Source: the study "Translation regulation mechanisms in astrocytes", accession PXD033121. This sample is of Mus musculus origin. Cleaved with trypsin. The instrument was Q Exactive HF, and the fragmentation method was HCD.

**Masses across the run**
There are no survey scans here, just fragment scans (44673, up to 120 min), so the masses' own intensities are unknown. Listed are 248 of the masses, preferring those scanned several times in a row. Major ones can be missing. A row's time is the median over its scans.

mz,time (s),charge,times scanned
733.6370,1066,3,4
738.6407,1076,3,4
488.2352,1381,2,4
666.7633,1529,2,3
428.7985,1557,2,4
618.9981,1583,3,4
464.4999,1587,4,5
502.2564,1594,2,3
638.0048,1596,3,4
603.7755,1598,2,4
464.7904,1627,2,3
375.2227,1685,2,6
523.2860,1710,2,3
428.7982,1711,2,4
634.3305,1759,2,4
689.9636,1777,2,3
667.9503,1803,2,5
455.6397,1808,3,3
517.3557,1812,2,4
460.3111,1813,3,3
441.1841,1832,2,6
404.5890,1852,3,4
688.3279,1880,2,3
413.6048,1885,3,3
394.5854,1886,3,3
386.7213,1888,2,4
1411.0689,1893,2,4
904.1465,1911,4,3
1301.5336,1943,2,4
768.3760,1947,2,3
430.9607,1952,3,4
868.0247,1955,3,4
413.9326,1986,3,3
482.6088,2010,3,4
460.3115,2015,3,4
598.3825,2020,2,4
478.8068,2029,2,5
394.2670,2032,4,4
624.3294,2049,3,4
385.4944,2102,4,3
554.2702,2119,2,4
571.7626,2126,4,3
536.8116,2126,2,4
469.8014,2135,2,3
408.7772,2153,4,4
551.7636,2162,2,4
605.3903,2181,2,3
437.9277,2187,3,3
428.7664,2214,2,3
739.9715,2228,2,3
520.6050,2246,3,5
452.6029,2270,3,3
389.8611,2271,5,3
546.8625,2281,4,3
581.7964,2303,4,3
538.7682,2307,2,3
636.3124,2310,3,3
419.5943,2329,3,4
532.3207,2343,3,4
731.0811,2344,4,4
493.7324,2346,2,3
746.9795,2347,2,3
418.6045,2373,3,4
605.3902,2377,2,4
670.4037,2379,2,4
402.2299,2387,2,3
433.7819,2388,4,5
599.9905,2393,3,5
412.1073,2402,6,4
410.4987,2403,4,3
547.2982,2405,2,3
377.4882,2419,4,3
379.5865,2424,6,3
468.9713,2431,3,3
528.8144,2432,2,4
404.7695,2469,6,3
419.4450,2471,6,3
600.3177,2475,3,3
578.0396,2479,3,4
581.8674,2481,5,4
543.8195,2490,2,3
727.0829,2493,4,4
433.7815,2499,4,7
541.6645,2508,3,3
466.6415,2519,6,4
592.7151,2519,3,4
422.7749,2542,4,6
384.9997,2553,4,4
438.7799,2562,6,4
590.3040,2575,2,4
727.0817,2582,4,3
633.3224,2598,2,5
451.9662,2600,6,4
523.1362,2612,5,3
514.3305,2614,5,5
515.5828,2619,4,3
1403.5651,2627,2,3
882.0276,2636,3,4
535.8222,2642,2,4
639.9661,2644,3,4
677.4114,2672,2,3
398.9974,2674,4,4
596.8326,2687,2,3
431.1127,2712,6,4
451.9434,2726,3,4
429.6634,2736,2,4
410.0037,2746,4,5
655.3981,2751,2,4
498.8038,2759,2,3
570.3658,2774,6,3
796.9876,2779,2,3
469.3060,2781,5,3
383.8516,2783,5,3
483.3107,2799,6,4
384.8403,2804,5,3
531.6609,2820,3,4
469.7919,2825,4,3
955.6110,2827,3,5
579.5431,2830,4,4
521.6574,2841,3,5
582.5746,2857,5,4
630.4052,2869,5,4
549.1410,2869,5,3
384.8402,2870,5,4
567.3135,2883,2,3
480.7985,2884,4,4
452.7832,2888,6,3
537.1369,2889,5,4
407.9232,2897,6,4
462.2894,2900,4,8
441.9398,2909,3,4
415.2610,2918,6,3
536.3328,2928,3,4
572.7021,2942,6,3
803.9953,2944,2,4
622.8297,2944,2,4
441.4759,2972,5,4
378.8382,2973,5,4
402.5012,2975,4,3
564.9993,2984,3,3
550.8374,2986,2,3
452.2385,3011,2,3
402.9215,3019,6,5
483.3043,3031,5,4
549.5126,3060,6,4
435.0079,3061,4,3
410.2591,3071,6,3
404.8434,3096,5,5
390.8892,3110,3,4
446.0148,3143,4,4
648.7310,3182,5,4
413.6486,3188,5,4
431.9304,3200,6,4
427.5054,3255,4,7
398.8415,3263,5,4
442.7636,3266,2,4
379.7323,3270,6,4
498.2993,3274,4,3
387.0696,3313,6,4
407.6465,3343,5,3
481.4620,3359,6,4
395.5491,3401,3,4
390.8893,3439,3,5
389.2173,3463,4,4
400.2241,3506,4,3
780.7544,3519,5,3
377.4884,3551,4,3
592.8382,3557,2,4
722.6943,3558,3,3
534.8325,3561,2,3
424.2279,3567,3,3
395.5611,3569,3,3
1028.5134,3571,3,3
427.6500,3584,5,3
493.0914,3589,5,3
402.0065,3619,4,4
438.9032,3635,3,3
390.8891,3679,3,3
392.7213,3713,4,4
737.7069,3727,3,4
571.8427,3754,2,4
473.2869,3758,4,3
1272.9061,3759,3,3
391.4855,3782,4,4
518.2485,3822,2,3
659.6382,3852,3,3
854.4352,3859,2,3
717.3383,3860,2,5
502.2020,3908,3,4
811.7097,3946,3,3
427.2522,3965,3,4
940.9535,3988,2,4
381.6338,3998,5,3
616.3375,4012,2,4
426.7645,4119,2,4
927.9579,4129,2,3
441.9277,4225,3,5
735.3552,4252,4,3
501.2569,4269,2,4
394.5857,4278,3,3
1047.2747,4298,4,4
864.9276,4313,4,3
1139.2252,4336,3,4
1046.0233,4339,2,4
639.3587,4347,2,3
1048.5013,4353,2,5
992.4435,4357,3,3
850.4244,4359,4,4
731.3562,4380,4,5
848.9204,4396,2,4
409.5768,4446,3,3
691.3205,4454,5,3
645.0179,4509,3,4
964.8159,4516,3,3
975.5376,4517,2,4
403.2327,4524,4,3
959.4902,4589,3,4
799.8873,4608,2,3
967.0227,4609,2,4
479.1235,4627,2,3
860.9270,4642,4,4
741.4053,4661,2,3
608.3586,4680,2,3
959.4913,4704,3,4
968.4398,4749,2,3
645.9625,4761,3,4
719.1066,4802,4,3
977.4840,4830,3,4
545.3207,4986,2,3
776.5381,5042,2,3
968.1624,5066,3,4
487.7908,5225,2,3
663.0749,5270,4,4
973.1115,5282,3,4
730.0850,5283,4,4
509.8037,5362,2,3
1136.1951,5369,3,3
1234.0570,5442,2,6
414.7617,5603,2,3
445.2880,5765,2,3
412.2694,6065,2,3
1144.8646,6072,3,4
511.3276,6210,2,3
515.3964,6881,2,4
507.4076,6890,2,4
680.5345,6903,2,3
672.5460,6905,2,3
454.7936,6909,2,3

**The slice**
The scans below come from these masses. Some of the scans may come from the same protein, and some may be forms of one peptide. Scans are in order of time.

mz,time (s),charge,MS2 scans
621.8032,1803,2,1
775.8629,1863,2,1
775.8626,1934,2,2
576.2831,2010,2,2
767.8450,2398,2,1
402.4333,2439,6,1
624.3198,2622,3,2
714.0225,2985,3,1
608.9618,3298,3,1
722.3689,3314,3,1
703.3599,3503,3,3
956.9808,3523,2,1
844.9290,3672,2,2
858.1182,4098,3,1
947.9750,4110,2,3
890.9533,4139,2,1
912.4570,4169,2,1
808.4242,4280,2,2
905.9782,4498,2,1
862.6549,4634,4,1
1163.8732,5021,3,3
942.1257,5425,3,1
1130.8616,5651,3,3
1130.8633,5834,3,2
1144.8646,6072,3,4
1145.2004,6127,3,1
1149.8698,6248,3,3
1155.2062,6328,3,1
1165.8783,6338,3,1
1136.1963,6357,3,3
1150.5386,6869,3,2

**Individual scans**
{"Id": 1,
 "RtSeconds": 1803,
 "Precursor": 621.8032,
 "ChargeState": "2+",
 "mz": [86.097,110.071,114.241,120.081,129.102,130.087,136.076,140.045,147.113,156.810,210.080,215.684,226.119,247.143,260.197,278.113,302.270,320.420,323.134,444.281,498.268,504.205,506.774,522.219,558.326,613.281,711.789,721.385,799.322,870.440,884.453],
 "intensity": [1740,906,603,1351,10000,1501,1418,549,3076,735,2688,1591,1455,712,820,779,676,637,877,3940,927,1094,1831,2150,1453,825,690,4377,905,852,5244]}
Identified fragments: 147.113 y1 +K | 260.197 y2 +L | 444.281 y4 +PS | 558.326 y5 +N | 721.385 y6 +Y | 884.453 y7 +Y | 506.774 y8²⁺ +K | 522.219 b4 | 799.322 b6 +YN | 129.102 y1-H2O | 130.087 y1-NH3 | 498.268 y8-NH3²⁺ | 504.205 b4-H2O | 613.281 prec-NH3²⁺ | 278.113 internal YN | 86.097 immonium L/I | 136.076 immonium Y
Call: DDKYYNPSLK
Confidence: 0.99
Also possible: nothing close
Source protein: Immunoglobulin heavy variable V8-5 (Ighv8-5, A0A0A6YY60)

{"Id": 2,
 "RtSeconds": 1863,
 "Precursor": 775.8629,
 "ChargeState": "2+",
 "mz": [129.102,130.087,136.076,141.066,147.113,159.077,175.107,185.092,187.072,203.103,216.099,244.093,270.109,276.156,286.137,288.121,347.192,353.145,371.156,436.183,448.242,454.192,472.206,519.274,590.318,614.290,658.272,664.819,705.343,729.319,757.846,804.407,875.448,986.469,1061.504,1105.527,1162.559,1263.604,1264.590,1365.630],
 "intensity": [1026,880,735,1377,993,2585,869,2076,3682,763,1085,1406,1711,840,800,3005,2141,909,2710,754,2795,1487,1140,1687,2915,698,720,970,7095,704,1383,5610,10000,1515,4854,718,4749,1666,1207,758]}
Identified fragments: 147.113 y1 +K | 276.156 y2 +E | 347.192 y3 +A | 448.242 y4 +T | 519.274 y5 +A | 590.318 y6 +A | 705.343 y7 +D | 804.407 y8 +V | 875.448 y9 +A | 1061.504 y10 +E(cam) | 1162.559 y11 +T | 1263.604 y12 +T | 187.072 b2 +GE | 288.121 b3 +T | 129.102 y1-H2O | 130.087 y1-NH3 | 270.109 b3-H2O | 371.156 b4-H2O | 472.206 b5-H2O | 658.272 b6-H2O | 729.319 b7-H2O | 159.077 a2 | 175.107 internal TT-CO | 185.092 internal TT-H2O | 203.103 internal TT | 286.137 internal AVD
Call: GETTTE(cam)AVDAATAEK
Confidence: 0.90
Also possible: nothing close
Source protein: Immunoglobulin G-binding protein G (spg, P06654, Streptococcus sp.), a common contaminant

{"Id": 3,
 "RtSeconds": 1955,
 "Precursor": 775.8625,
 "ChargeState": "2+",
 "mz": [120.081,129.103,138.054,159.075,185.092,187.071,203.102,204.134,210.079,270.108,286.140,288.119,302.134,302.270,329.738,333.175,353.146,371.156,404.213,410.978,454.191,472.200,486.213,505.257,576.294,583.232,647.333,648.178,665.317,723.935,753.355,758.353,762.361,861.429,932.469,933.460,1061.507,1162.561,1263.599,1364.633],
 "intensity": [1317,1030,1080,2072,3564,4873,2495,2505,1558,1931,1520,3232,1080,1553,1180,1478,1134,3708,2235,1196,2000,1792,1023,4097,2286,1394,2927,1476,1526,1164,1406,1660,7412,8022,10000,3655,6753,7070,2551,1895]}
Same precursor as scan 2, but 2 min later. A modification may sit on another residue here, which would move the fragments between the two sites. Recurring here: that scan's b2, b3, y10, y11 and y12.
Identified fragments: 333.175 y2 +E(cam)K | 404.213 y3 +A | 505.257 y4 +T | 576.294 y5 +A | 647.333 y6 +A | 762.361 y7 +D | 861.429 y8 +V | 932.469 y9 +A | 1061.507 y10 +E | 1162.561 y11 +T | 1263.599 y12 +T | 1364.633 y13 +T | 187.071 b2 +GE | 288.119 b3 +T | 129.103 y1-H2O | 270.108 b3-H2O | 371.156 b4-H2O | 472.200 b5-H2O | 159.075 a2 | 185.092 internal TT-H2O | 203.102 internal TT | 286.140 internal AVD | 302.134 internal TEA
Call: GETTTEAVDAATAE(cam)K
Confidence: 0.60
Also possible: GETTTEAVDAATAEK(cam), probability 0.15; anything else, probability 0.25
Same sequence; the site is what is uncertain.
Source protein: Immunoglobulin G-binding protein G (spg, P06654, Streptococcus sp.), a common contaminant, if the peptide is right

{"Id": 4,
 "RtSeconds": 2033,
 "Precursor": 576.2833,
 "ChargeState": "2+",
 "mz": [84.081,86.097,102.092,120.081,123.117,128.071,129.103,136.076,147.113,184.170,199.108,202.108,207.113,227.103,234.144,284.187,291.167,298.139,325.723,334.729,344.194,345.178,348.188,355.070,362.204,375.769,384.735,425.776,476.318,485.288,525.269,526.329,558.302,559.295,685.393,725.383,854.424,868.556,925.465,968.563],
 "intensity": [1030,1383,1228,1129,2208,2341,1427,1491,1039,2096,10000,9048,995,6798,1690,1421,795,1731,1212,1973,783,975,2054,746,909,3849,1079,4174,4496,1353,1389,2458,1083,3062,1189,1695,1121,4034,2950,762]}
Identified fragments: 147.113 y1 +K | 234.144 y2 +S | 362.204 y3 +Q | 525.269 y4 +Y | 725.383 y6 +SL | 854.424 y7 +E | 925.465 y8 +A | 227.103 b2 +(+26)-AE | 298.139 b3 +A | 129.103 y1-H2O | 344.194 y3-H2O | 345.178 y3-NH3 | 199.108 a2 | 84.081 immonium K-NH3 | 86.097 immonium L/I | 136.076 immonium Y
Call: (+26)-AEAESLYQSK
Confidence: 0.80
Also possible: anything else, probability 0.20
Source protein: Keratin, type II cytoskeletal 1 (KRT1, P04264, Homo sapiens) (or a close relative), a common contaminant, if the peptide is right

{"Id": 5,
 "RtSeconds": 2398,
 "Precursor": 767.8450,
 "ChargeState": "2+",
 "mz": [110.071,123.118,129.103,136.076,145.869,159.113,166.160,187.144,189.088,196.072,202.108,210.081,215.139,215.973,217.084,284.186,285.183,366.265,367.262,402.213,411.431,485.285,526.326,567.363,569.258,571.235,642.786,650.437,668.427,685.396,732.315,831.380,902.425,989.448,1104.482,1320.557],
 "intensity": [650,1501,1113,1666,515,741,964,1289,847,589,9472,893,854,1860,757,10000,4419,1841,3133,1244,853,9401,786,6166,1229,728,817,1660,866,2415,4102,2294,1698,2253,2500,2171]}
Identified fragments: 569.258 y4 | 732.315 y5 +Y | 831.380 y6 +V | 902.425 y7 +A | 989.448 y8 +S | 1104.482 y9 +D | 1320.557 y11 +SE | 215.139 b2 +LT | 187.144 a2 | 136.076 immonium Y
Call: LTSEDSAVYYC(cam)AR
Confidence: 0.99
Also possible: nothing close
Source protein: Igh protein (Igh, Q6PJB2) (or a close relative)

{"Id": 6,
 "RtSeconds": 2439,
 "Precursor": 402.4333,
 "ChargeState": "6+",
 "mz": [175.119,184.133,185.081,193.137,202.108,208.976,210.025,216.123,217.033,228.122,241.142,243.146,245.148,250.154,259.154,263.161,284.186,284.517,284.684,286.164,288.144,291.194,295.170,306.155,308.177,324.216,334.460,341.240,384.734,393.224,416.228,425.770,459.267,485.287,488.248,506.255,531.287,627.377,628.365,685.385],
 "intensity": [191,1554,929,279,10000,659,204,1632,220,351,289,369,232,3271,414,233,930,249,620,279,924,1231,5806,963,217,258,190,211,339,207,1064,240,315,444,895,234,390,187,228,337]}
Identified fragments: no assignments
Call: no reliable match

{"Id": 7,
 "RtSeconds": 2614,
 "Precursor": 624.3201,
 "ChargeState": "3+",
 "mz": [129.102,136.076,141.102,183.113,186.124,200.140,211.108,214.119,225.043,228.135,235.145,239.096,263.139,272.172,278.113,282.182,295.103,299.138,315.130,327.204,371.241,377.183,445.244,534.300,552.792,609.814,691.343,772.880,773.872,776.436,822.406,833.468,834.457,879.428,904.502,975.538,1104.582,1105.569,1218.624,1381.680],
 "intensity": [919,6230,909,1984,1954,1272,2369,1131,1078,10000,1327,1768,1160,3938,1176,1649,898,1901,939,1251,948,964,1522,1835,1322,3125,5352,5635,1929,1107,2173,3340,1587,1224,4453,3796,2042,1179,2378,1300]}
Identified fragments: 272.172 y2 +PR | 371.241 y3 +V | 186.124 y3²⁺ | 534.300 y4 +Y | 776.436 y6 +NK | 833.468 y7 +G | 904.502 y8 +A | 975.538 y9 +A | 1104.582 y10 +E | 552.792 y10²⁺ | 1218.624 y11 +N | 609.814 y11²⁺ | 1381.680 y12 +Y | 691.343 y12²⁺ | 772.880 y13²⁺ +Y | 822.406 y14²⁺ +V | 879.428 y15²⁺ +N | 228.135 b2 +IN | 327.204 b3 +V | 211.108 b2-NH3 | 200.140 a2 | 214.119 internal NV | 235.145 internal VY-CO | 263.139 internal VY | 278.113 internal YN | 315.130 internal NEA | 377.183 internal NVY | 136.076 immonium Y
Call: INVYYNEAAGNKYVPR
Confidence: 0.99
Also possible: nothing close
Source protein: Tubulin beta-2A chain (Tubb2a, Q7TMM9)

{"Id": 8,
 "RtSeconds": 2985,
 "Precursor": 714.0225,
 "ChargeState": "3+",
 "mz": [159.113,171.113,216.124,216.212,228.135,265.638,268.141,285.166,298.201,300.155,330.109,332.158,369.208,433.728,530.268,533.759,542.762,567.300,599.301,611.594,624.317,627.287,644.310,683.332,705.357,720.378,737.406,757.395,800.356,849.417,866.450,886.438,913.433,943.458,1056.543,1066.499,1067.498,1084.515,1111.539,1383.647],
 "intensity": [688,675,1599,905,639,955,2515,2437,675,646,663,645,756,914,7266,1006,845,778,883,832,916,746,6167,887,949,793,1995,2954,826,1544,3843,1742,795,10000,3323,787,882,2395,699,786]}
Identified fragments: 757.395 y6 | 886.438 y7 +E | 943.458 y8 +G | 1056.543 y9 +L | 1084.515 b9 | 542.762 b9²⁺ | 599.301 b10²⁺ +L | 1067.498 b9-NH3 | 533.759 b9-H2O²⁺ | 683.332 b12-H2O²⁺
Call: EGYTIYKTQLGEDHEKTK
Confidence: 0.60
Also possible: anything else, probability 0.40
Source protein: Clustered mitochondria protein homolog (Cluh, Q5SW19), if the peptide is right

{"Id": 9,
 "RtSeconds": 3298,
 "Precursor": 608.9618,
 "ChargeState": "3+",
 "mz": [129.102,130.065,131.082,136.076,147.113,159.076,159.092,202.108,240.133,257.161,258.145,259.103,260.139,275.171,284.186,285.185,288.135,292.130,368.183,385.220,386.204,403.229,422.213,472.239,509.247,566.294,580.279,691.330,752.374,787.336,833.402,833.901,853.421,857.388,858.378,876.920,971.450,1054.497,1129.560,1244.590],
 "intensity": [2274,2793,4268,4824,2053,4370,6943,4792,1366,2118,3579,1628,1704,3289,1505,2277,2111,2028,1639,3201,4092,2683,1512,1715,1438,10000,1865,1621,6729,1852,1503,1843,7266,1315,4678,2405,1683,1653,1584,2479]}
Identified fragments: no assignments
Call: no confident match

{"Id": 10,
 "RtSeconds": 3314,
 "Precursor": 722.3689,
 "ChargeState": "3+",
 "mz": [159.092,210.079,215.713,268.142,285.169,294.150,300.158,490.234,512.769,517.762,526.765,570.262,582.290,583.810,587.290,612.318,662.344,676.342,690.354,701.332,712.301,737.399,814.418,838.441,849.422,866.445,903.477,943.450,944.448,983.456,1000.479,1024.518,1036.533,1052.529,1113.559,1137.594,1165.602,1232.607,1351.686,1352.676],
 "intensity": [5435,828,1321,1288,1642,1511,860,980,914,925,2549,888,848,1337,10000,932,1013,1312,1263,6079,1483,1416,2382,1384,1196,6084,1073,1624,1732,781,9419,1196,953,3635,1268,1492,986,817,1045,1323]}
Identified fragments: no assignments
Call: no confident match

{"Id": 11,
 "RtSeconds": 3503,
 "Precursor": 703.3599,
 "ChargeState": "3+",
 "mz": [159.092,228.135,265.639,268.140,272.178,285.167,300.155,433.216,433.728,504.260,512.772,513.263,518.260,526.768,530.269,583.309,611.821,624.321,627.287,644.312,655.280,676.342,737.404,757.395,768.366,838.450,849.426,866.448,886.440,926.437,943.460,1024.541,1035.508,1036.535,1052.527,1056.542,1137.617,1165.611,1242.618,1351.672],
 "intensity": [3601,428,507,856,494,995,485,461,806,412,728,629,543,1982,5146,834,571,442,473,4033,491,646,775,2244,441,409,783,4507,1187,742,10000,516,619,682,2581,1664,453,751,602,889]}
Identified fragments: 433.216 y4 | 530.269 y5 +P | 265.639 y5²⁺ | 644.312 y6 +N | 757.395 y7 +I | 886.440 y8 +E | 943.460 y9 +G | 1056.542 y10 +I | 1242.618 y11 +W | 285.167 b2 +QR | 624.321 b6 | 737.404 b7 +L | 866.448 b8 +E | 433.728 b8²⁺ | 1052.527 b9 +W | 526.768 b9²⁺ | 1165.611 b10 +I | 583.309 b10²⁺ | 611.821 b11²⁺ +G | 1351.672 b12 +E | 676.342 b12²⁺ | 627.287 y6-NH3 | 926.437 y9-NH3 | 268.140 b2-NH3 | 849.426 b8-NH3 | 1035.508 b9-NH3 | 518.260 b9-NH3²⁺ | 838.450 a8 | 1137.617 a10 | 228.135 internal IN | 300.155 internal GLE | 159.092 immonium W
Call: QRPGQGLEWIGEINPSNGR
Confidence: 0.99
Also possible: nothing close
Source protein: IgG1 heavy chain VDJ region (Ighv1-62, X5J5R3)

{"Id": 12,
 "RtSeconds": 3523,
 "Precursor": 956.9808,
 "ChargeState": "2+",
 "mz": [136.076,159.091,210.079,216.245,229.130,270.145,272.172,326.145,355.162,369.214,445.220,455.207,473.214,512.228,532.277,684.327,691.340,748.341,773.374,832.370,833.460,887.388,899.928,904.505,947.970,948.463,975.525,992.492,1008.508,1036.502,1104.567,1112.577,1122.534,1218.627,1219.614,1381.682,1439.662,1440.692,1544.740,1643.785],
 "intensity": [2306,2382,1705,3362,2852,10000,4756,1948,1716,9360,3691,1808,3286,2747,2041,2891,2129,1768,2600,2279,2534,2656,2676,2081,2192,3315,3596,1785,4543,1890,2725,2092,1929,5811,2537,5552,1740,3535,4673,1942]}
Against scan 7, this peptide measures about 42.01 Da heavier. The peaks in common include scan 7's y2, y7, y8, y9, y10, y11, y12 and y12²⁺. Shifted by that mass: scan 7's b2 to 270.145, b3 to 369.214.
Identified fragments: 272.172 y2 +PR | 833.460 y7 | 904.505 y8 +A | 975.525 y9 +A | 1104.567 y10 +E | 1218.627 y11 +N | 1381.682 y12 +Y | 691.340 y12²⁺ | 1544.740 y13 +Y | 1643.785 y14 +V | 270.145 b2 +(ac)-IN | 369.214 b3 +V | 532.277 b4 +Y | 947.970 prec-H2O²⁺ | 948.463 prec-NH3²⁺ | 136.076 immonium Y
Call: (ac)-INVYYNEAAGNKYVPR
Confidence: 0.85
Also possible: anything else, probability 0.15
Source protein: Tubulin beta-2A chain (Tubb2a, Q7TMM9)

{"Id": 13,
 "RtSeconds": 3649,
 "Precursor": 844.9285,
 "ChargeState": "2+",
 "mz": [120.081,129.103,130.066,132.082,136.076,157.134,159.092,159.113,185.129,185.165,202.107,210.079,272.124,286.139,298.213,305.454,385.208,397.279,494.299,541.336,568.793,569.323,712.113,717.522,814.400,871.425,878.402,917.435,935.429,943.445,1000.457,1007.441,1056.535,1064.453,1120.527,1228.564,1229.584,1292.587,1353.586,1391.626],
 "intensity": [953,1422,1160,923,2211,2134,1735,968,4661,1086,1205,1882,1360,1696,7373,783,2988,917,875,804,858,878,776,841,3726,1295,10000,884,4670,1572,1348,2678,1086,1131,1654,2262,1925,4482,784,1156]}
Identified fragments: 878.402 y8 | 1007.441 y9 +E | 1120.527 y10 +L | 1292.587 y11 +D(cam) | 1391.626 y12 +V | 185.129 b2 +AI | 298.213 b3 +L | 397.279 b4 +V | 569.323 b5 +D(cam) | 814.400 y8-CH4SO | 943.445 y9-CH4SO | 1056.535 y10-CH4SO | 157.134 a2 | 541.336 a5 | 272.124 internal VD(cam) | 286.139 internal D(cam)L | 385.208 internal LVD(cam)
Call: AILVD(cam)LEPGTM(ox)DSVR
Confidence: 0.30
Also possible: AILVD(cam)LEP(ox)GTMDSVR, probability 0.10; anything else, probability 0.60
Same sequence; the site is what is uncertain.
Source protein: Tubulin beta-2A chain (Tubb2a, Q7TMM9) (or a close relative), if the peptide is right

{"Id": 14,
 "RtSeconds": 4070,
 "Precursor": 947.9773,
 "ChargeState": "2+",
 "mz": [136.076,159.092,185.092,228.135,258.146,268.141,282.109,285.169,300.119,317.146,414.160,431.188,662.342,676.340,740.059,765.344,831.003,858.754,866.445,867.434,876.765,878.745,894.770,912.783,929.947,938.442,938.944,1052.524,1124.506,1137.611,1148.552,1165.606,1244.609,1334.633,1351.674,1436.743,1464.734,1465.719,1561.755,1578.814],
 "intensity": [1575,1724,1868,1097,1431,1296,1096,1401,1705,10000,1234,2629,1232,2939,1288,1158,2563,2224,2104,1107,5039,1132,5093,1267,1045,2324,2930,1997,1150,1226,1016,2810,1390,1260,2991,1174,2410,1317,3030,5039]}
Relative to scan 11, the neutral mass is about 213.12 Da lighter. Recurring here: scan 11's b2, b8, b9, b10, b12 and b12²⁺. Shifted by that mass: scan 11's y5 to 317.146 (y3 here), y6 to 431.188 (y4 here).
Identified fragments: 317.146 y3 +PSN | 431.188 y4 +N | 285.169 b2 +QR | 866.445 b8 | 1052.524 b9 +W | 1165.606 b10 +I | 1351.674 b12 +GE | 676.340 b12²⁺ | 1578.814 b14 +IN | 300.119 y3-NH3 | 414.160 y4-NH3 | 268.141 b2-NH3 | 1334.633 b12-NH3 | 1561.755 b14-NH3 | 1137.611 a10 | 185.092 internal PS | 228.135 internal IN | 159.092 immonium W
Call: QRPGQGLEWIGEINPSN
Confidence: 0.90
Also possible: nothing close
Source protein: IgG1 heavy chain VDJ region (Ighv1-62, X5J5R3)

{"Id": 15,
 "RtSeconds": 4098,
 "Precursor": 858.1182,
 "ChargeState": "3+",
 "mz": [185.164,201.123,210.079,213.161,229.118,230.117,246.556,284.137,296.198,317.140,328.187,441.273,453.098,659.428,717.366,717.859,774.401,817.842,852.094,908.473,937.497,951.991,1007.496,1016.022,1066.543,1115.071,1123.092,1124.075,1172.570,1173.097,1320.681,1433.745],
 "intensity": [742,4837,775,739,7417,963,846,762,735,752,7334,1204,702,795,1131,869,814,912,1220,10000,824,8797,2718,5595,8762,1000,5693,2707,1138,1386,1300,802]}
Identified fragments: 1433.745 y13 | 717.366 y13²⁺ | 908.473 y17²⁺ | 951.991 y18²⁺ +S | 1016.022 y19²⁺ +Q | 1066.543 y20²⁺ +T | 1123.092 y21²⁺ +L | 229.118 b2 +DI | 328.187 b3 +V | 441.273 b4 +L | 317.140 y2-H2O | 1007.496 y19-NH3²⁺ | 201.123 a2 | 185.164 internal IV-CO | 213.161 internal IV
Call: DIVLTQSPATLSVTPGDRVSLSC(cam)R
Confidence: 0.90
Also possible: nothing close
Source protein: Immunoglobulin kappa chain variable 5-45 (Igkv5-45, A0A0B4J1J1)

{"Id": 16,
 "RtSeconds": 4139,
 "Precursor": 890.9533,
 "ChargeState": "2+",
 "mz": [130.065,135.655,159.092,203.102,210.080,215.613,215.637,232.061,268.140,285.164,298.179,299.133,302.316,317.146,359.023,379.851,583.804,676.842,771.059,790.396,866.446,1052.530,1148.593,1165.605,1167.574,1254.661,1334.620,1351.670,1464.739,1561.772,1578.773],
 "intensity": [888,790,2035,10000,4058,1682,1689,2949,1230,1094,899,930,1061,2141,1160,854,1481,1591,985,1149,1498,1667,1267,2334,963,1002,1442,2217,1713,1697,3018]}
Against scan 14, the neutral mass is about 114.05 Da lighter. Recurring here: scan 14's b2, b8, b9, b10 and b12. Moved by the same mass: that scan's b14 to 1464.739 (b13 here), y3 to 203.102 (y2 here), y4 to 317.146 (y3 here).
Identified fragments: 203.102 y2 +PS | 317.146 y3 +N | 285.164 b2 +QR | 866.446 b8 | 1052.530 b9 +W | 1165.605 b10 +I | 1351.670 b12 +GE | 1464.739 b13 +I | 1578.773 b14 +N | 299.133 y3-H2O | 268.140 b2-NH3 | 1148.593 b10-NH3 | 1561.772 b14-NH3 | 159.092 immonium W
Call: QRPGQGLEWIGEINPS
Confidence: 0.90
Also possible: nothing close
Source protein: IgG1 heavy chain VDJ region (Ighv1-62, X5J5R3)

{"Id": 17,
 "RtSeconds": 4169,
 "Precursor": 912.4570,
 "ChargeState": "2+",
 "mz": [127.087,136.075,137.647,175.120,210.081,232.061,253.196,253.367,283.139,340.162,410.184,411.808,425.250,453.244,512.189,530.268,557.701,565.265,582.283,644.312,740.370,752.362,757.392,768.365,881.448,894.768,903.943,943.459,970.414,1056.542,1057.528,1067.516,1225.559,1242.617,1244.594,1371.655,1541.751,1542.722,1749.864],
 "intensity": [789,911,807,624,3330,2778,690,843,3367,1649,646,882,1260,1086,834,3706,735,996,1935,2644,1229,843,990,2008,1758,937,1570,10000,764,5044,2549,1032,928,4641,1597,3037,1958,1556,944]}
Compared with scan 11, the neutral mass is about 284.16 Da lighter. Recurring here: that scan's y5, y6, y7, y9, y10 and y11. Moved by the same mass: scan 11's b6 to 340.162 (b4 here), b7 to 453.244 (b5 here), b8 to 582.283 (b6 here), b9 to 768.365 (b7 here), b10 to 881.448 (b8 here).
Identified fragments: 175.120 y1 +R | 530.268 y5 | 644.312 y6 +N | 757.392 y7 +I | 943.459 y9 +GE | 1056.542 y10 +I | 1242.617 y11 +W | 1371.655 y12 +E | 1541.751 y14 +GL | 283.139 b3 +PGQ | 340.162 b4 +G | 453.244 b5 +L | 582.283 b6 +E | 768.365 b7 +W | 881.448 b8 +I | 1067.516 b10 +GE | 740.370 y7-NH3 | 565.265 b6-NH3 | 127.087 a2 | 425.250 a5 | 903.943 prec-NH3²⁺
Call: PGQGLEWIGEINPSNGR
Confidence: 0.99
Also possible: nothing close
Source protein: IgG1 heavy chain VDJ region (Ighv1-62, X5J5R3)

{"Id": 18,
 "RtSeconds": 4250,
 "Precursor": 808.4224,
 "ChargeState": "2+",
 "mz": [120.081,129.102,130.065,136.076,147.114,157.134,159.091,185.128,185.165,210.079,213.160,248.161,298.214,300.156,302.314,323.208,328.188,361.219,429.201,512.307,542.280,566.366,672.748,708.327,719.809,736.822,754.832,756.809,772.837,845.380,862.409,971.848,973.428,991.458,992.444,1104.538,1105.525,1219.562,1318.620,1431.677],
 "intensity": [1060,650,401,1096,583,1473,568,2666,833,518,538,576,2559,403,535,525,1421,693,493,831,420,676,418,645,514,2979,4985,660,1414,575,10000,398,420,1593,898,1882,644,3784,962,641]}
Identified fragments: 361.219 y3 +SVR | 708.327 y6 +TMD | 862.409 y8 +PG | 991.458 y9 +E | 1104.538 y10 +L | 1219.562 y11 +D | 1318.620 y12 +V | 185.128 b2 +AI | 298.214 b3 +L | 512.307 b5 +VD | 845.380 y8-NH3 | 973.428 y9-H2O | 157.134 a2 | 185.165 internal LV-CO | 213.160 internal LV | 328.188 internal LVD
Call: AILVDLEPGTMDSVR
Confidence: 0.99
Also possible: nothing close
Source protein: Tubulin beta-2A chain (Tubb2a, Q7TMM9) (or a close relative)

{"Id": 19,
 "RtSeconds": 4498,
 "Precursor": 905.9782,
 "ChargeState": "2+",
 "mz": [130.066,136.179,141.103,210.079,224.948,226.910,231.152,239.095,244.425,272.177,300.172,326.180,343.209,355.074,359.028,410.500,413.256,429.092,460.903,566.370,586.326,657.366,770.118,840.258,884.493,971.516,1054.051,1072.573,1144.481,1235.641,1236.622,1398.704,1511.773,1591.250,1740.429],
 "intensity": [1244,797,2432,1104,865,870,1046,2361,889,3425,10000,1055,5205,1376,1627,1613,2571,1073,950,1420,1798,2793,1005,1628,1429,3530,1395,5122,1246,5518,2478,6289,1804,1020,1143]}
Identified fragments: 343.209 y3 +PAR | 586.326 y6 +SGV | 657.366 y7 +A | 884.493 y9 +NL | 971.516 y10 +S | 1072.573 y11 +T | 1235.641 y12 +Y | 1398.704 y13 +Y | 1511.773 y14 +I | 300.172 b2 +LW | 413.256 b3 +I | 326.180 y3-NH3 | 272.177 a2
Call: LWIYYTSNLASGVPAR
Confidence: 0.75
Also possible: anything else, probability 0.25

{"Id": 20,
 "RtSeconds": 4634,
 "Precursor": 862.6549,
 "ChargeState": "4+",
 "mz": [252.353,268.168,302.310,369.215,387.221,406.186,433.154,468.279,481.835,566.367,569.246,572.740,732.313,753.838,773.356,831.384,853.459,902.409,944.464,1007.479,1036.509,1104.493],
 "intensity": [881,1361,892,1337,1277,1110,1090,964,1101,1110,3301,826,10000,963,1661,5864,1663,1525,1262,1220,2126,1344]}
Compared with scan 5, this peptide measures about 1912.92 Da heavier. Shared peaks include scan 5's y4, y5, y6, y7 and y9.
Identified fragments: 406.186 y3 +C(cam)AR | 569.246 y4 +Y | 732.313 y5 +Y | 831.384 y6 +V | 902.409 y7 +A | 1104.493 y9 +DS | 387.221 b4 | 268.168 b3-H2O | 369.215 b4-H2O | 944.464 b10-H2O | 433.154 internal TSED
Call: ATLTADKSSSTAYMELRSLTSEDSAVYYC(cam)AR
Confidence: 0.60
Also possible: anything else, probability 0.40
Source protein: IgM heavy chain VDJ region (X5J5C8), if the peptide is right

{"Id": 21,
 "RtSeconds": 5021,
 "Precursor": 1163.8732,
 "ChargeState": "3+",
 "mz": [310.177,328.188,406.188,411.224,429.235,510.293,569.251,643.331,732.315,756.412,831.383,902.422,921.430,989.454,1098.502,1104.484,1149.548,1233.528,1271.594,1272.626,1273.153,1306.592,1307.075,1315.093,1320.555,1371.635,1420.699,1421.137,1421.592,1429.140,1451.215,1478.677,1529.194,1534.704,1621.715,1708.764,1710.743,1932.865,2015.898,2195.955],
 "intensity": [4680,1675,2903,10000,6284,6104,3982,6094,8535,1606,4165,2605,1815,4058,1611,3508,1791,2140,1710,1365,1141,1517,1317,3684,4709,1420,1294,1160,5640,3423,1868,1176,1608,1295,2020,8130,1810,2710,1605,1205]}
Identified fragments: 406.188 y3 +C(cam)AR | 569.251 y4 +Y | 732.315 y5 +Y | 831.383 y6 +V | 902.422 y7 +A | 989.454 y8 +S | 1104.484 y9 +D | 1233.528 y10 +E | 1320.555 y11 +S | 1421.592 y12 +T | 1621.715 y14 +SL | 328.188 b3 +(ac)-ATL | 429.235 b4 +T | 310.177 b3-H2O | 411.224 b4-H2O
Call: (ac)-ATLTADKSSSTAYMELRSLTSEDSAVYYC(cam)AR
Confidence: 0.40
Also possible: anything else, probability 0.60
Source protein: IgM heavy chain VDJ region (X5J5C8), if the peptide is right

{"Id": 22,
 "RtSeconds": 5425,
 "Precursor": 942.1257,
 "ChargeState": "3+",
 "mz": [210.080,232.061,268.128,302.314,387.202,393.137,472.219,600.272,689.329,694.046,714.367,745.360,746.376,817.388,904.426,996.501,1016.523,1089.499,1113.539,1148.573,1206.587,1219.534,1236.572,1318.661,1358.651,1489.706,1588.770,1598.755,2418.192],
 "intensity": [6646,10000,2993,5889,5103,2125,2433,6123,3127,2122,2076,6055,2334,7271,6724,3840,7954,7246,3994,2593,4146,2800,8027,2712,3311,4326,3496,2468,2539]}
Identified fragments: 689.329 y6 | 817.388 y8 +GA | 904.426 y9 +S | 1089.499 y11 +GQ | 1236.572 y12 +F | 268.128 b3 +(+26)-SGP | 472.219 b5 +FG | 600.272 b6 +Q | 1016.523 b9 +IFR | 1489.706 b13 | 745.360 b13²⁺ | 1588.770 b14 +V | 387.202 y3-NH3 | 1219.534 y12-NH3
Call: (+26)-SGPFGQIFRPDNFVFGQSGAGNNWAK
Confidence: 0.35
Also possible: anything else, probability 0.65
Source protein: Tubulin beta-2A chain (Tubb2a, Q7TMM9) (or a close relative), if the peptide is right

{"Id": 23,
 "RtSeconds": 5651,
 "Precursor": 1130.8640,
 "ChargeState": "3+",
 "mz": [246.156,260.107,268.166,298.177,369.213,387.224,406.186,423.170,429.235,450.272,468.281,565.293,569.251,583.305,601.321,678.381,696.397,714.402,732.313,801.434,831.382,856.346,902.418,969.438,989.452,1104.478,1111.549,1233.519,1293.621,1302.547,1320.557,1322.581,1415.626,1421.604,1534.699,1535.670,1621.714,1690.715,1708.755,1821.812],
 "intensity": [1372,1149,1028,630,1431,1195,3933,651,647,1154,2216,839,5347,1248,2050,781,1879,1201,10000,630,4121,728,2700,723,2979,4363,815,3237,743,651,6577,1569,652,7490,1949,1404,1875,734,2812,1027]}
Identified fragments: 246.156 y2 +AR | 406.186 y3 +C(cam) | 569.251 y4 +Y | 732.313 y5 +Y | 831.382 y6 +V | 902.418 y7 +A | 989.452 y8 +S | 1104.478 y9 +D | 1233.519 y10 +E | 1320.557 y11 +S | 1421.604 y12 +T | 387.224 b4 | 601.321 b6 +VD | 1302.547 y11-H2O | 268.166 b3-H2O | 369.213 b4-H2O | 468.281 b5-H2O | 583.305 b6-H2O | 260.107 internal MQ | 423.170 internal YMQ | 429.235 internal LTVD
Call: ATLTVDKSSSTAYMQLSSPTSEDSAVYYC(cam)AR selected as M+1
Confidence: 0.90
Also possible: nothing close
Source protein: IgG1 heavy chain VDJ region (X5J5F7)

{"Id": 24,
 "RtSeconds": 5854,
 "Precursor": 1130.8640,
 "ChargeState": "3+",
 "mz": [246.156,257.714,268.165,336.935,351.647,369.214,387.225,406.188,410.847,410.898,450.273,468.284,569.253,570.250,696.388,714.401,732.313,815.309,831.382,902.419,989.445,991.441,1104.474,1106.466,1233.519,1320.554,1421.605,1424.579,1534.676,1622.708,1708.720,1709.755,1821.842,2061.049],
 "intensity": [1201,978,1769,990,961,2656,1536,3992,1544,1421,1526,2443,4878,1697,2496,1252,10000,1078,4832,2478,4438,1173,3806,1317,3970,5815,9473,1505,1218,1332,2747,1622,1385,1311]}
Identified fragments: 246.156 y2 +AR | 406.188 y3 +C(cam) | 569.253 y4 +Y | 732.313 y5 +Y | 831.382 y6 +V | 902.419 y7 +A | 989.445 y8 +S | 1104.474 y9 +D | 1233.519 y10 +E | 1320.554 y11 +S | 1421.605 y12 +T | 387.225 b4 | 268.165 b3-H2O | 369.214 b4-H2O | 468.284 b5-H2O
Call: ATLTVDKSSSTAYMQLSSPTSEDSAVYYC(cam)AR selected as M+1
Confidence: 0.90
Also possible: nothing close
Source protein: IgG1 heavy chain VDJ region (X5J5F7)

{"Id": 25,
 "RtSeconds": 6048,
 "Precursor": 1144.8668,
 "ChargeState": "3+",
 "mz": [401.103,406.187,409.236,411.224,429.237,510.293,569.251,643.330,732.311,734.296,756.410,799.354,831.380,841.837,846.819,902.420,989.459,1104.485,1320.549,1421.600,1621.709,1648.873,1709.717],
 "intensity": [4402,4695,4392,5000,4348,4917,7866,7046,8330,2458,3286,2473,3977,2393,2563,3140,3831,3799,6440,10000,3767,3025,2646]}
Compared with scan 5, the neutral mass is about 1897.90 Da heavier. Shared peaks include scan 5's y4, y5, y6, y7, y8, y9 and y11.
Identified fragments: 406.187 y3 +C(cam)AR | 569.251 y4 +Y | 732.311 y5 +Y | 831.380 y6 +V | 902.420 y7 +A | 989.459 y8 +S | 1104.485 y9 +D | 1320.549 y11 +SE | 1421.600 y12 +T | 1621.709 y14 +SL | 429.237 internal LTVD
Call: ATLTVDKSSSTAYMQLNSLTSEDSAVYYC(cam)AR
Confidence: 0.85
Also possible: anything else, probability 0.15
Source protein: Anti-lox-1 15C4 heavy chain (A0A097PUG1)

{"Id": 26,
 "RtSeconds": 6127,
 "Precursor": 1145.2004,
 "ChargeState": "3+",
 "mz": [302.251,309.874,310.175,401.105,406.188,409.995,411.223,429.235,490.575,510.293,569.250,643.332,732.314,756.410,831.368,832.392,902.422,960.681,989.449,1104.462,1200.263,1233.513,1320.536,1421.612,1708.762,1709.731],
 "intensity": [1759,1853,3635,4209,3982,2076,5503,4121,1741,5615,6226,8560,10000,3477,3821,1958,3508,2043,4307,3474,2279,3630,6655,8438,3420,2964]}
Relative to scan 5, this peptide measures about 1898.90 Da heavier. The peaks in common include scan 5's y4, y5, y6, y7, y8, y9 and y11.
Identified fragments: 406.188 y3 +C(cam)AR | 569.250 y4 +Y | 732.314 y5 +Y | 831.368 y6 +V | 902.422 y7 +A | 989.449 y8 +S | 1104.462 y9 +D | 1233.513 y10 +E | 1320.536 y11 +S | 1421.612 y12 +T | 429.235 internal LTVD
Call: ATLTVDKSSSTAYMELNSLTSEDSAVYYC(cam)AR
Confidence: 0.80
Also possible: anything else, probability 0.20
Source protein: a variant or close relative of Igh protein (Igh, Q6PJB2), if the peptide is right

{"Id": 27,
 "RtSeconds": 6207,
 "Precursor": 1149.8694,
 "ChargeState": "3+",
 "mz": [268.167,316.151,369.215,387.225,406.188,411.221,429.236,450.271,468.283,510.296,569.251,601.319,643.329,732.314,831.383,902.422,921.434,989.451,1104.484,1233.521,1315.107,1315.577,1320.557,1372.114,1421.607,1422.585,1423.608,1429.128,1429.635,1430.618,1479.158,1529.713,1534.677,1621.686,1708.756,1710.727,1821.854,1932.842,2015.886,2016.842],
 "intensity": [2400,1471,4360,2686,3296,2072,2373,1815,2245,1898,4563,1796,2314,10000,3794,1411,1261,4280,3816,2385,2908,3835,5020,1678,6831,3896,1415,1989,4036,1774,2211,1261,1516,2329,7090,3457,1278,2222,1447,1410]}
Compared with scan 5, this peptide measures about 1912.91 Da heavier. The peaks in common include that scan's y4, y5, y6, y7, y8, y9 and y11.
Identified fragments: 406.188 y3 +C(cam)AR | 569.251 y4 +Y | 732.314 y5 +Y | 831.383 y6 +V | 902.422 y7 +A | 989.451 y8 +S | 1104.484 y9 +D | 1233.521 y10 +E | 1320.557 y11 +S | 1421.607 y12 +T | 1534.677 y13 +L | 387.225 b4 | 268.167 b3-H2O | 369.215 b4-H2O
Call: ATLTADKSSSTAYMELRSLTSEDSAVYYC(cam)AR
Confidence: 0.90
Also possible: nothing close
Source protein: IgM heavy chain VDJ region (X5J5C8)

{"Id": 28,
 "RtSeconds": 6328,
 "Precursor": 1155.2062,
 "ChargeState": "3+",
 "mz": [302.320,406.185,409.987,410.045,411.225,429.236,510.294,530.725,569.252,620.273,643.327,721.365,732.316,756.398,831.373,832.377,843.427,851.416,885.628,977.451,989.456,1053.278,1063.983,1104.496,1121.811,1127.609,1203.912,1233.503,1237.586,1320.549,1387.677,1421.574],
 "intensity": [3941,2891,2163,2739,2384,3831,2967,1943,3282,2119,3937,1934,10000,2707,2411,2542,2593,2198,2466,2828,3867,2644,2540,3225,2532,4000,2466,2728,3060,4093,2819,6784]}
Relative to scan 27, this peptide measures about 16.01 Da heavier. The peaks in common include that scan's y3, y4, y5, y6, y8, y9, y10 and y11.
Identified fragments: 406.185 y3 +C(cam)AR | 569.252 y4 +Y | 732.316 y5 +Y | 831.373 y6 +V | 989.456 y8 +SA | 1104.496 y9 +D | 1233.503 y10 +E | 1320.549 y11 +S | 1421.574 y12 +T | 832.377 y6 13C
Call: ATLTADKSSSTAYM(ox)ELRSLTSEDSAVYYC(cam)AR
Confidence: 0.90
Also possible: nothing close
Source protein: IgM heavy chain VDJ region (X5J5C8)

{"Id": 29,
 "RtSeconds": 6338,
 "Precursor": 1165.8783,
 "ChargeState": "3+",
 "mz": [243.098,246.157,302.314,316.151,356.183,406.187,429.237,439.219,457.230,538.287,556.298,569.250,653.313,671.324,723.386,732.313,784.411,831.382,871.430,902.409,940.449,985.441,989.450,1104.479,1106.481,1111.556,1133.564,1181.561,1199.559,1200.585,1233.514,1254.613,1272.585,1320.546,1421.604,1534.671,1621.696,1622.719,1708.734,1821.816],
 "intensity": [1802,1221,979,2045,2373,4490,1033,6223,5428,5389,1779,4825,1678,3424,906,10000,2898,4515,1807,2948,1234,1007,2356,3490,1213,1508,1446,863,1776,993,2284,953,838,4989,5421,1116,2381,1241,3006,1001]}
Identified fragments: 246.157 y2 +AR | 406.187 y3 +C(cam) | 569.250 y4 +Y | 732.313 y5 +Y | 831.382 y6 +V | 902.409 y7 +A | 989.450 y8 +S | 1104.479 y9 +D | 1233.514 y10 +E | 1320.546 y11 +S | 1421.604 y12 +T | 1534.671 y13 +L | 316.151 internal TVD
Call: ATM(ox)TVDKSSSTAYMELARLTSEDSAVYYC(cam)AR selected as M+2
Confidence: 0.60
Also possible: ATMTVDKSSSTAYM(ox)ELARLTSEDSAVYYC(cam)AR selected as M+2, probability 0.30
Same sequence; the site is what is uncertain.
Source protein: a variant or close relative of Igh protein (Igh, Q6PJB2)

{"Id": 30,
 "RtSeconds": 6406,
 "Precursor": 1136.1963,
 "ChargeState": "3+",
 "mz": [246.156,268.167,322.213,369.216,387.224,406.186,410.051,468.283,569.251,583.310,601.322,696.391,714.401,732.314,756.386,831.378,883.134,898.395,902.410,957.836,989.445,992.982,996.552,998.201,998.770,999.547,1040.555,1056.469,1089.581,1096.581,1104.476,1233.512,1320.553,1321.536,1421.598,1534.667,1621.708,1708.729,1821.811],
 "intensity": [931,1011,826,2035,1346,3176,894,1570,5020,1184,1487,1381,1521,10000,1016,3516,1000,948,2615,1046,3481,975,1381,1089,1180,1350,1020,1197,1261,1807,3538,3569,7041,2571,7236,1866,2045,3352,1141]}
Identified fragments: 246.156 y2 +AR | 406.186 y3 +C(cam) | 569.251 y4 +Y | 732.314 y5 +Y | 831.378 y6 +V | 902.410 y7 +A | 989.445 y8 +S | 1104.476 y9 +D | 1233.512 y10 +E | 1320.553 y11 +S | 1421.598 y12 +T | 1534.667 y13 +L | 1621.708 y14 +S | 1708.729 y15 +S | 1821.811 y16 +L | 387.224 b4 | 601.322 b6 +VD | 992.982 b19²⁺ | 268.167 b3-H2O | 369.216 b4-H2O | 468.283 b5-H2O | 583.310 b6-H2O
Call: ATLTVDKSSSTAYMQLSSLTSEDSAVYYC(cam)AR selected as M+1
Confidence: 0.75
Also possible: ATLTVDKSSSTAYMQ(deam)LSSLTSEDSAVYYC(cam)AR, probability 0.25
Either deamidation, or the instrument picked a heavier isotope.
Source protein: IgG1 heavy chain VDJ region (Ighv1-62, X5J5R3)

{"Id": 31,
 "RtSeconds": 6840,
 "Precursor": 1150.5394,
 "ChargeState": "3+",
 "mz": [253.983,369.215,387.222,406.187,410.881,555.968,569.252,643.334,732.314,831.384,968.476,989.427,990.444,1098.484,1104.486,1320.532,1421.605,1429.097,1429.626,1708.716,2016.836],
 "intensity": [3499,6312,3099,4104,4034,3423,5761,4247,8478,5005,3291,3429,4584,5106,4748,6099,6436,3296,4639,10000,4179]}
Compared with scan 5, the neutral mass is about 1914.92 Da heavier. Recurring here: that scan's y4, y5, y6 and y9.
Identified fragments: 406.187 y3 +C(cam)AR | 569.252 y4 +Y | 732.314 y5 +Y | 831.384 y6 +V | 1104.486 y9 +DSA | 1421.605 y12 +TSE | 387.222 b4 | 369.215 b4-H2O
Call: ATLTVDKSSSTVYM(ox)QLSSLTSEDSAVYYC(cam)AR
Confidence: 0.85
Also possible: anything else, probability 0.15
Source protein: a variant or close relative of Igh protein (Igh, Q6PJB2)

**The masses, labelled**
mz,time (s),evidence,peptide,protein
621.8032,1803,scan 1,DDKYYNPSLK,Ighv8-5
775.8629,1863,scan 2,GETTTE(cam)AVDAATAEK,"spg of Streptococcus sp., a contaminant"
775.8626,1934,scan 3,GETTTEAVDAATAE(cam)K (uncertain),"spg of Streptococcus sp., a contaminant, if the peptide is right"
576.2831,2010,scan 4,(+26)-AEAESLYQSK (uncertain),"KRT1 of Homo sapiens (or a close relative), a contaminant, if the peptide is right"
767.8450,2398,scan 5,LTSEDSAVYYC(cam)AR,Igh (or a close relative)
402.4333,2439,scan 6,unlabelled,-
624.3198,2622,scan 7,INVYYNEAAGNKYVPR,Tubb2a
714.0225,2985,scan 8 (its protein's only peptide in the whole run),EGYTIYKTQLGEDHEKTK (uncertain),"Cluh, if the peptide is right (rests on one peptide)"
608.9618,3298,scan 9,unlabelled,-
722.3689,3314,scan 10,unlabelled,-
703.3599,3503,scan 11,QRPGQGLEWIGEINPSNGR,Ighv1-62
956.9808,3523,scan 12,(ac)-INVYYNEAAGNKYVPR,Tubb2a
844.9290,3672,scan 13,AILVD(cam)LEPGTM(ox)DSVR (only a guess),"Tubb2a (or a close relative), if the peptide is right"
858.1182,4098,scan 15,DIVLTQSPATLSVTPGDRVSLSC(cam)R,Igkv5-45
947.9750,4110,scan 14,QRPGQGLEWIGEINPSN,Ighv1-62
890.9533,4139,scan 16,QRPGQGLEWIGEINPS,Ighv1-62
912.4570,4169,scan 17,PGQGLEWIGEINPSNGR,Ighv1-62
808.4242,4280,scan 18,AILVDLEPGTMDSVR,Tubb2a (or a close relative)
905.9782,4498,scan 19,LWIYYTSNLASGVPAR (uncertain),-
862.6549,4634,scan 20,ATLTADKSSSTAYMELRSLTSEDSAVYYC(cam)AR (uncertain),"IgM heavy chain VDJ region (X5J5C8), if the peptide is right"
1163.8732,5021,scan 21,(ac)-ATLTADKSSSTAYMELRSLTSEDSAVYYC(cam)AR (only a guess),"IgM heavy chain VDJ region (X5J5C8), if the peptide is right"
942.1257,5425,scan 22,(+26)-SGPFGQIFRPDNFVFGQSGAGNNWAK (only a guess),"Tubb2a (or a close relative), if the peptide is right"
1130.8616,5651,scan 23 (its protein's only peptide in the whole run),ATLTVDKSSSTAYMQLSSPTSEDSAVYYC(cam)AR selected as M+1,IgG1 heavy chain VDJ region (X5J5F7) (rests on one peptide)
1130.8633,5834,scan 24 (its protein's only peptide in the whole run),ATLTVDKSSSTAYMQLSSPTSEDSAVYYC(cam)AR selected as M+1,IgG1 heavy chain VDJ region (X5J5F7) (rests on one peptide)
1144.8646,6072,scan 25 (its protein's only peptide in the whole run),ATLTVDKSSSTAYMQLNSLTSEDSAVYYC(cam)AR,Anti-lox-1 15C4 heavy chain (A0A097PUG1) (rests on one peptide)
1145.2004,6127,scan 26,ATLTVDKSSSTAYMELNSLTSEDSAVYYC(cam)AR (uncertain),"a variant or close relative of Igh, if the peptide is right"
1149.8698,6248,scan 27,ATLTADKSSSTAYMELRSLTSEDSAVYYC(cam)AR,IgM heavy chain VDJ region (X5J5C8)
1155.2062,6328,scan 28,ATLTADKSSSTAYM(ox)ELRSLTSEDSAVYYC(cam)AR,IgM heavy chain VDJ region (X5J5C8)
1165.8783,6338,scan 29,ATM(ox)TVDKSSSTAYMELARLTSEDSAVYYC(cam)AR selected as M+2 (site uncertain),a variant or close relative of Igh
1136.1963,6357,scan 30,ATLTVDKSSSTAYMQLSSLTSEDSAVYYC(cam)AR selected as M+1 (uncertain),Ighv1-62
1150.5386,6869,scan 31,ATLTVDKSSSTVYM(ox)QLSSLTSEDSAVYYC(cam)AR,a variant or close relative of Igh

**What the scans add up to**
- Scans 5, 29 and 31: 3 peptides of Igh protein (Igh, Q6PJB2) or of its close relatives. Scan 26 may belong here too.
- Scans 7, 12 and 18: 2 peptides of Tubulin beta-2A chain (Tubb2a, Q7TMM9). These scans cover residues 47-77 of its 445 residues. 1 of the peptides could also come from a close relative. Scans 13 and 22 may belong here too.
- Scans 11, 14, 16, 17 and 30: 5 peptides of IgG1 heavy chain VDJ region (Ighv1-62, X5J5R3). These scans cover residues 31-49 and 60-90 of its 115 residues.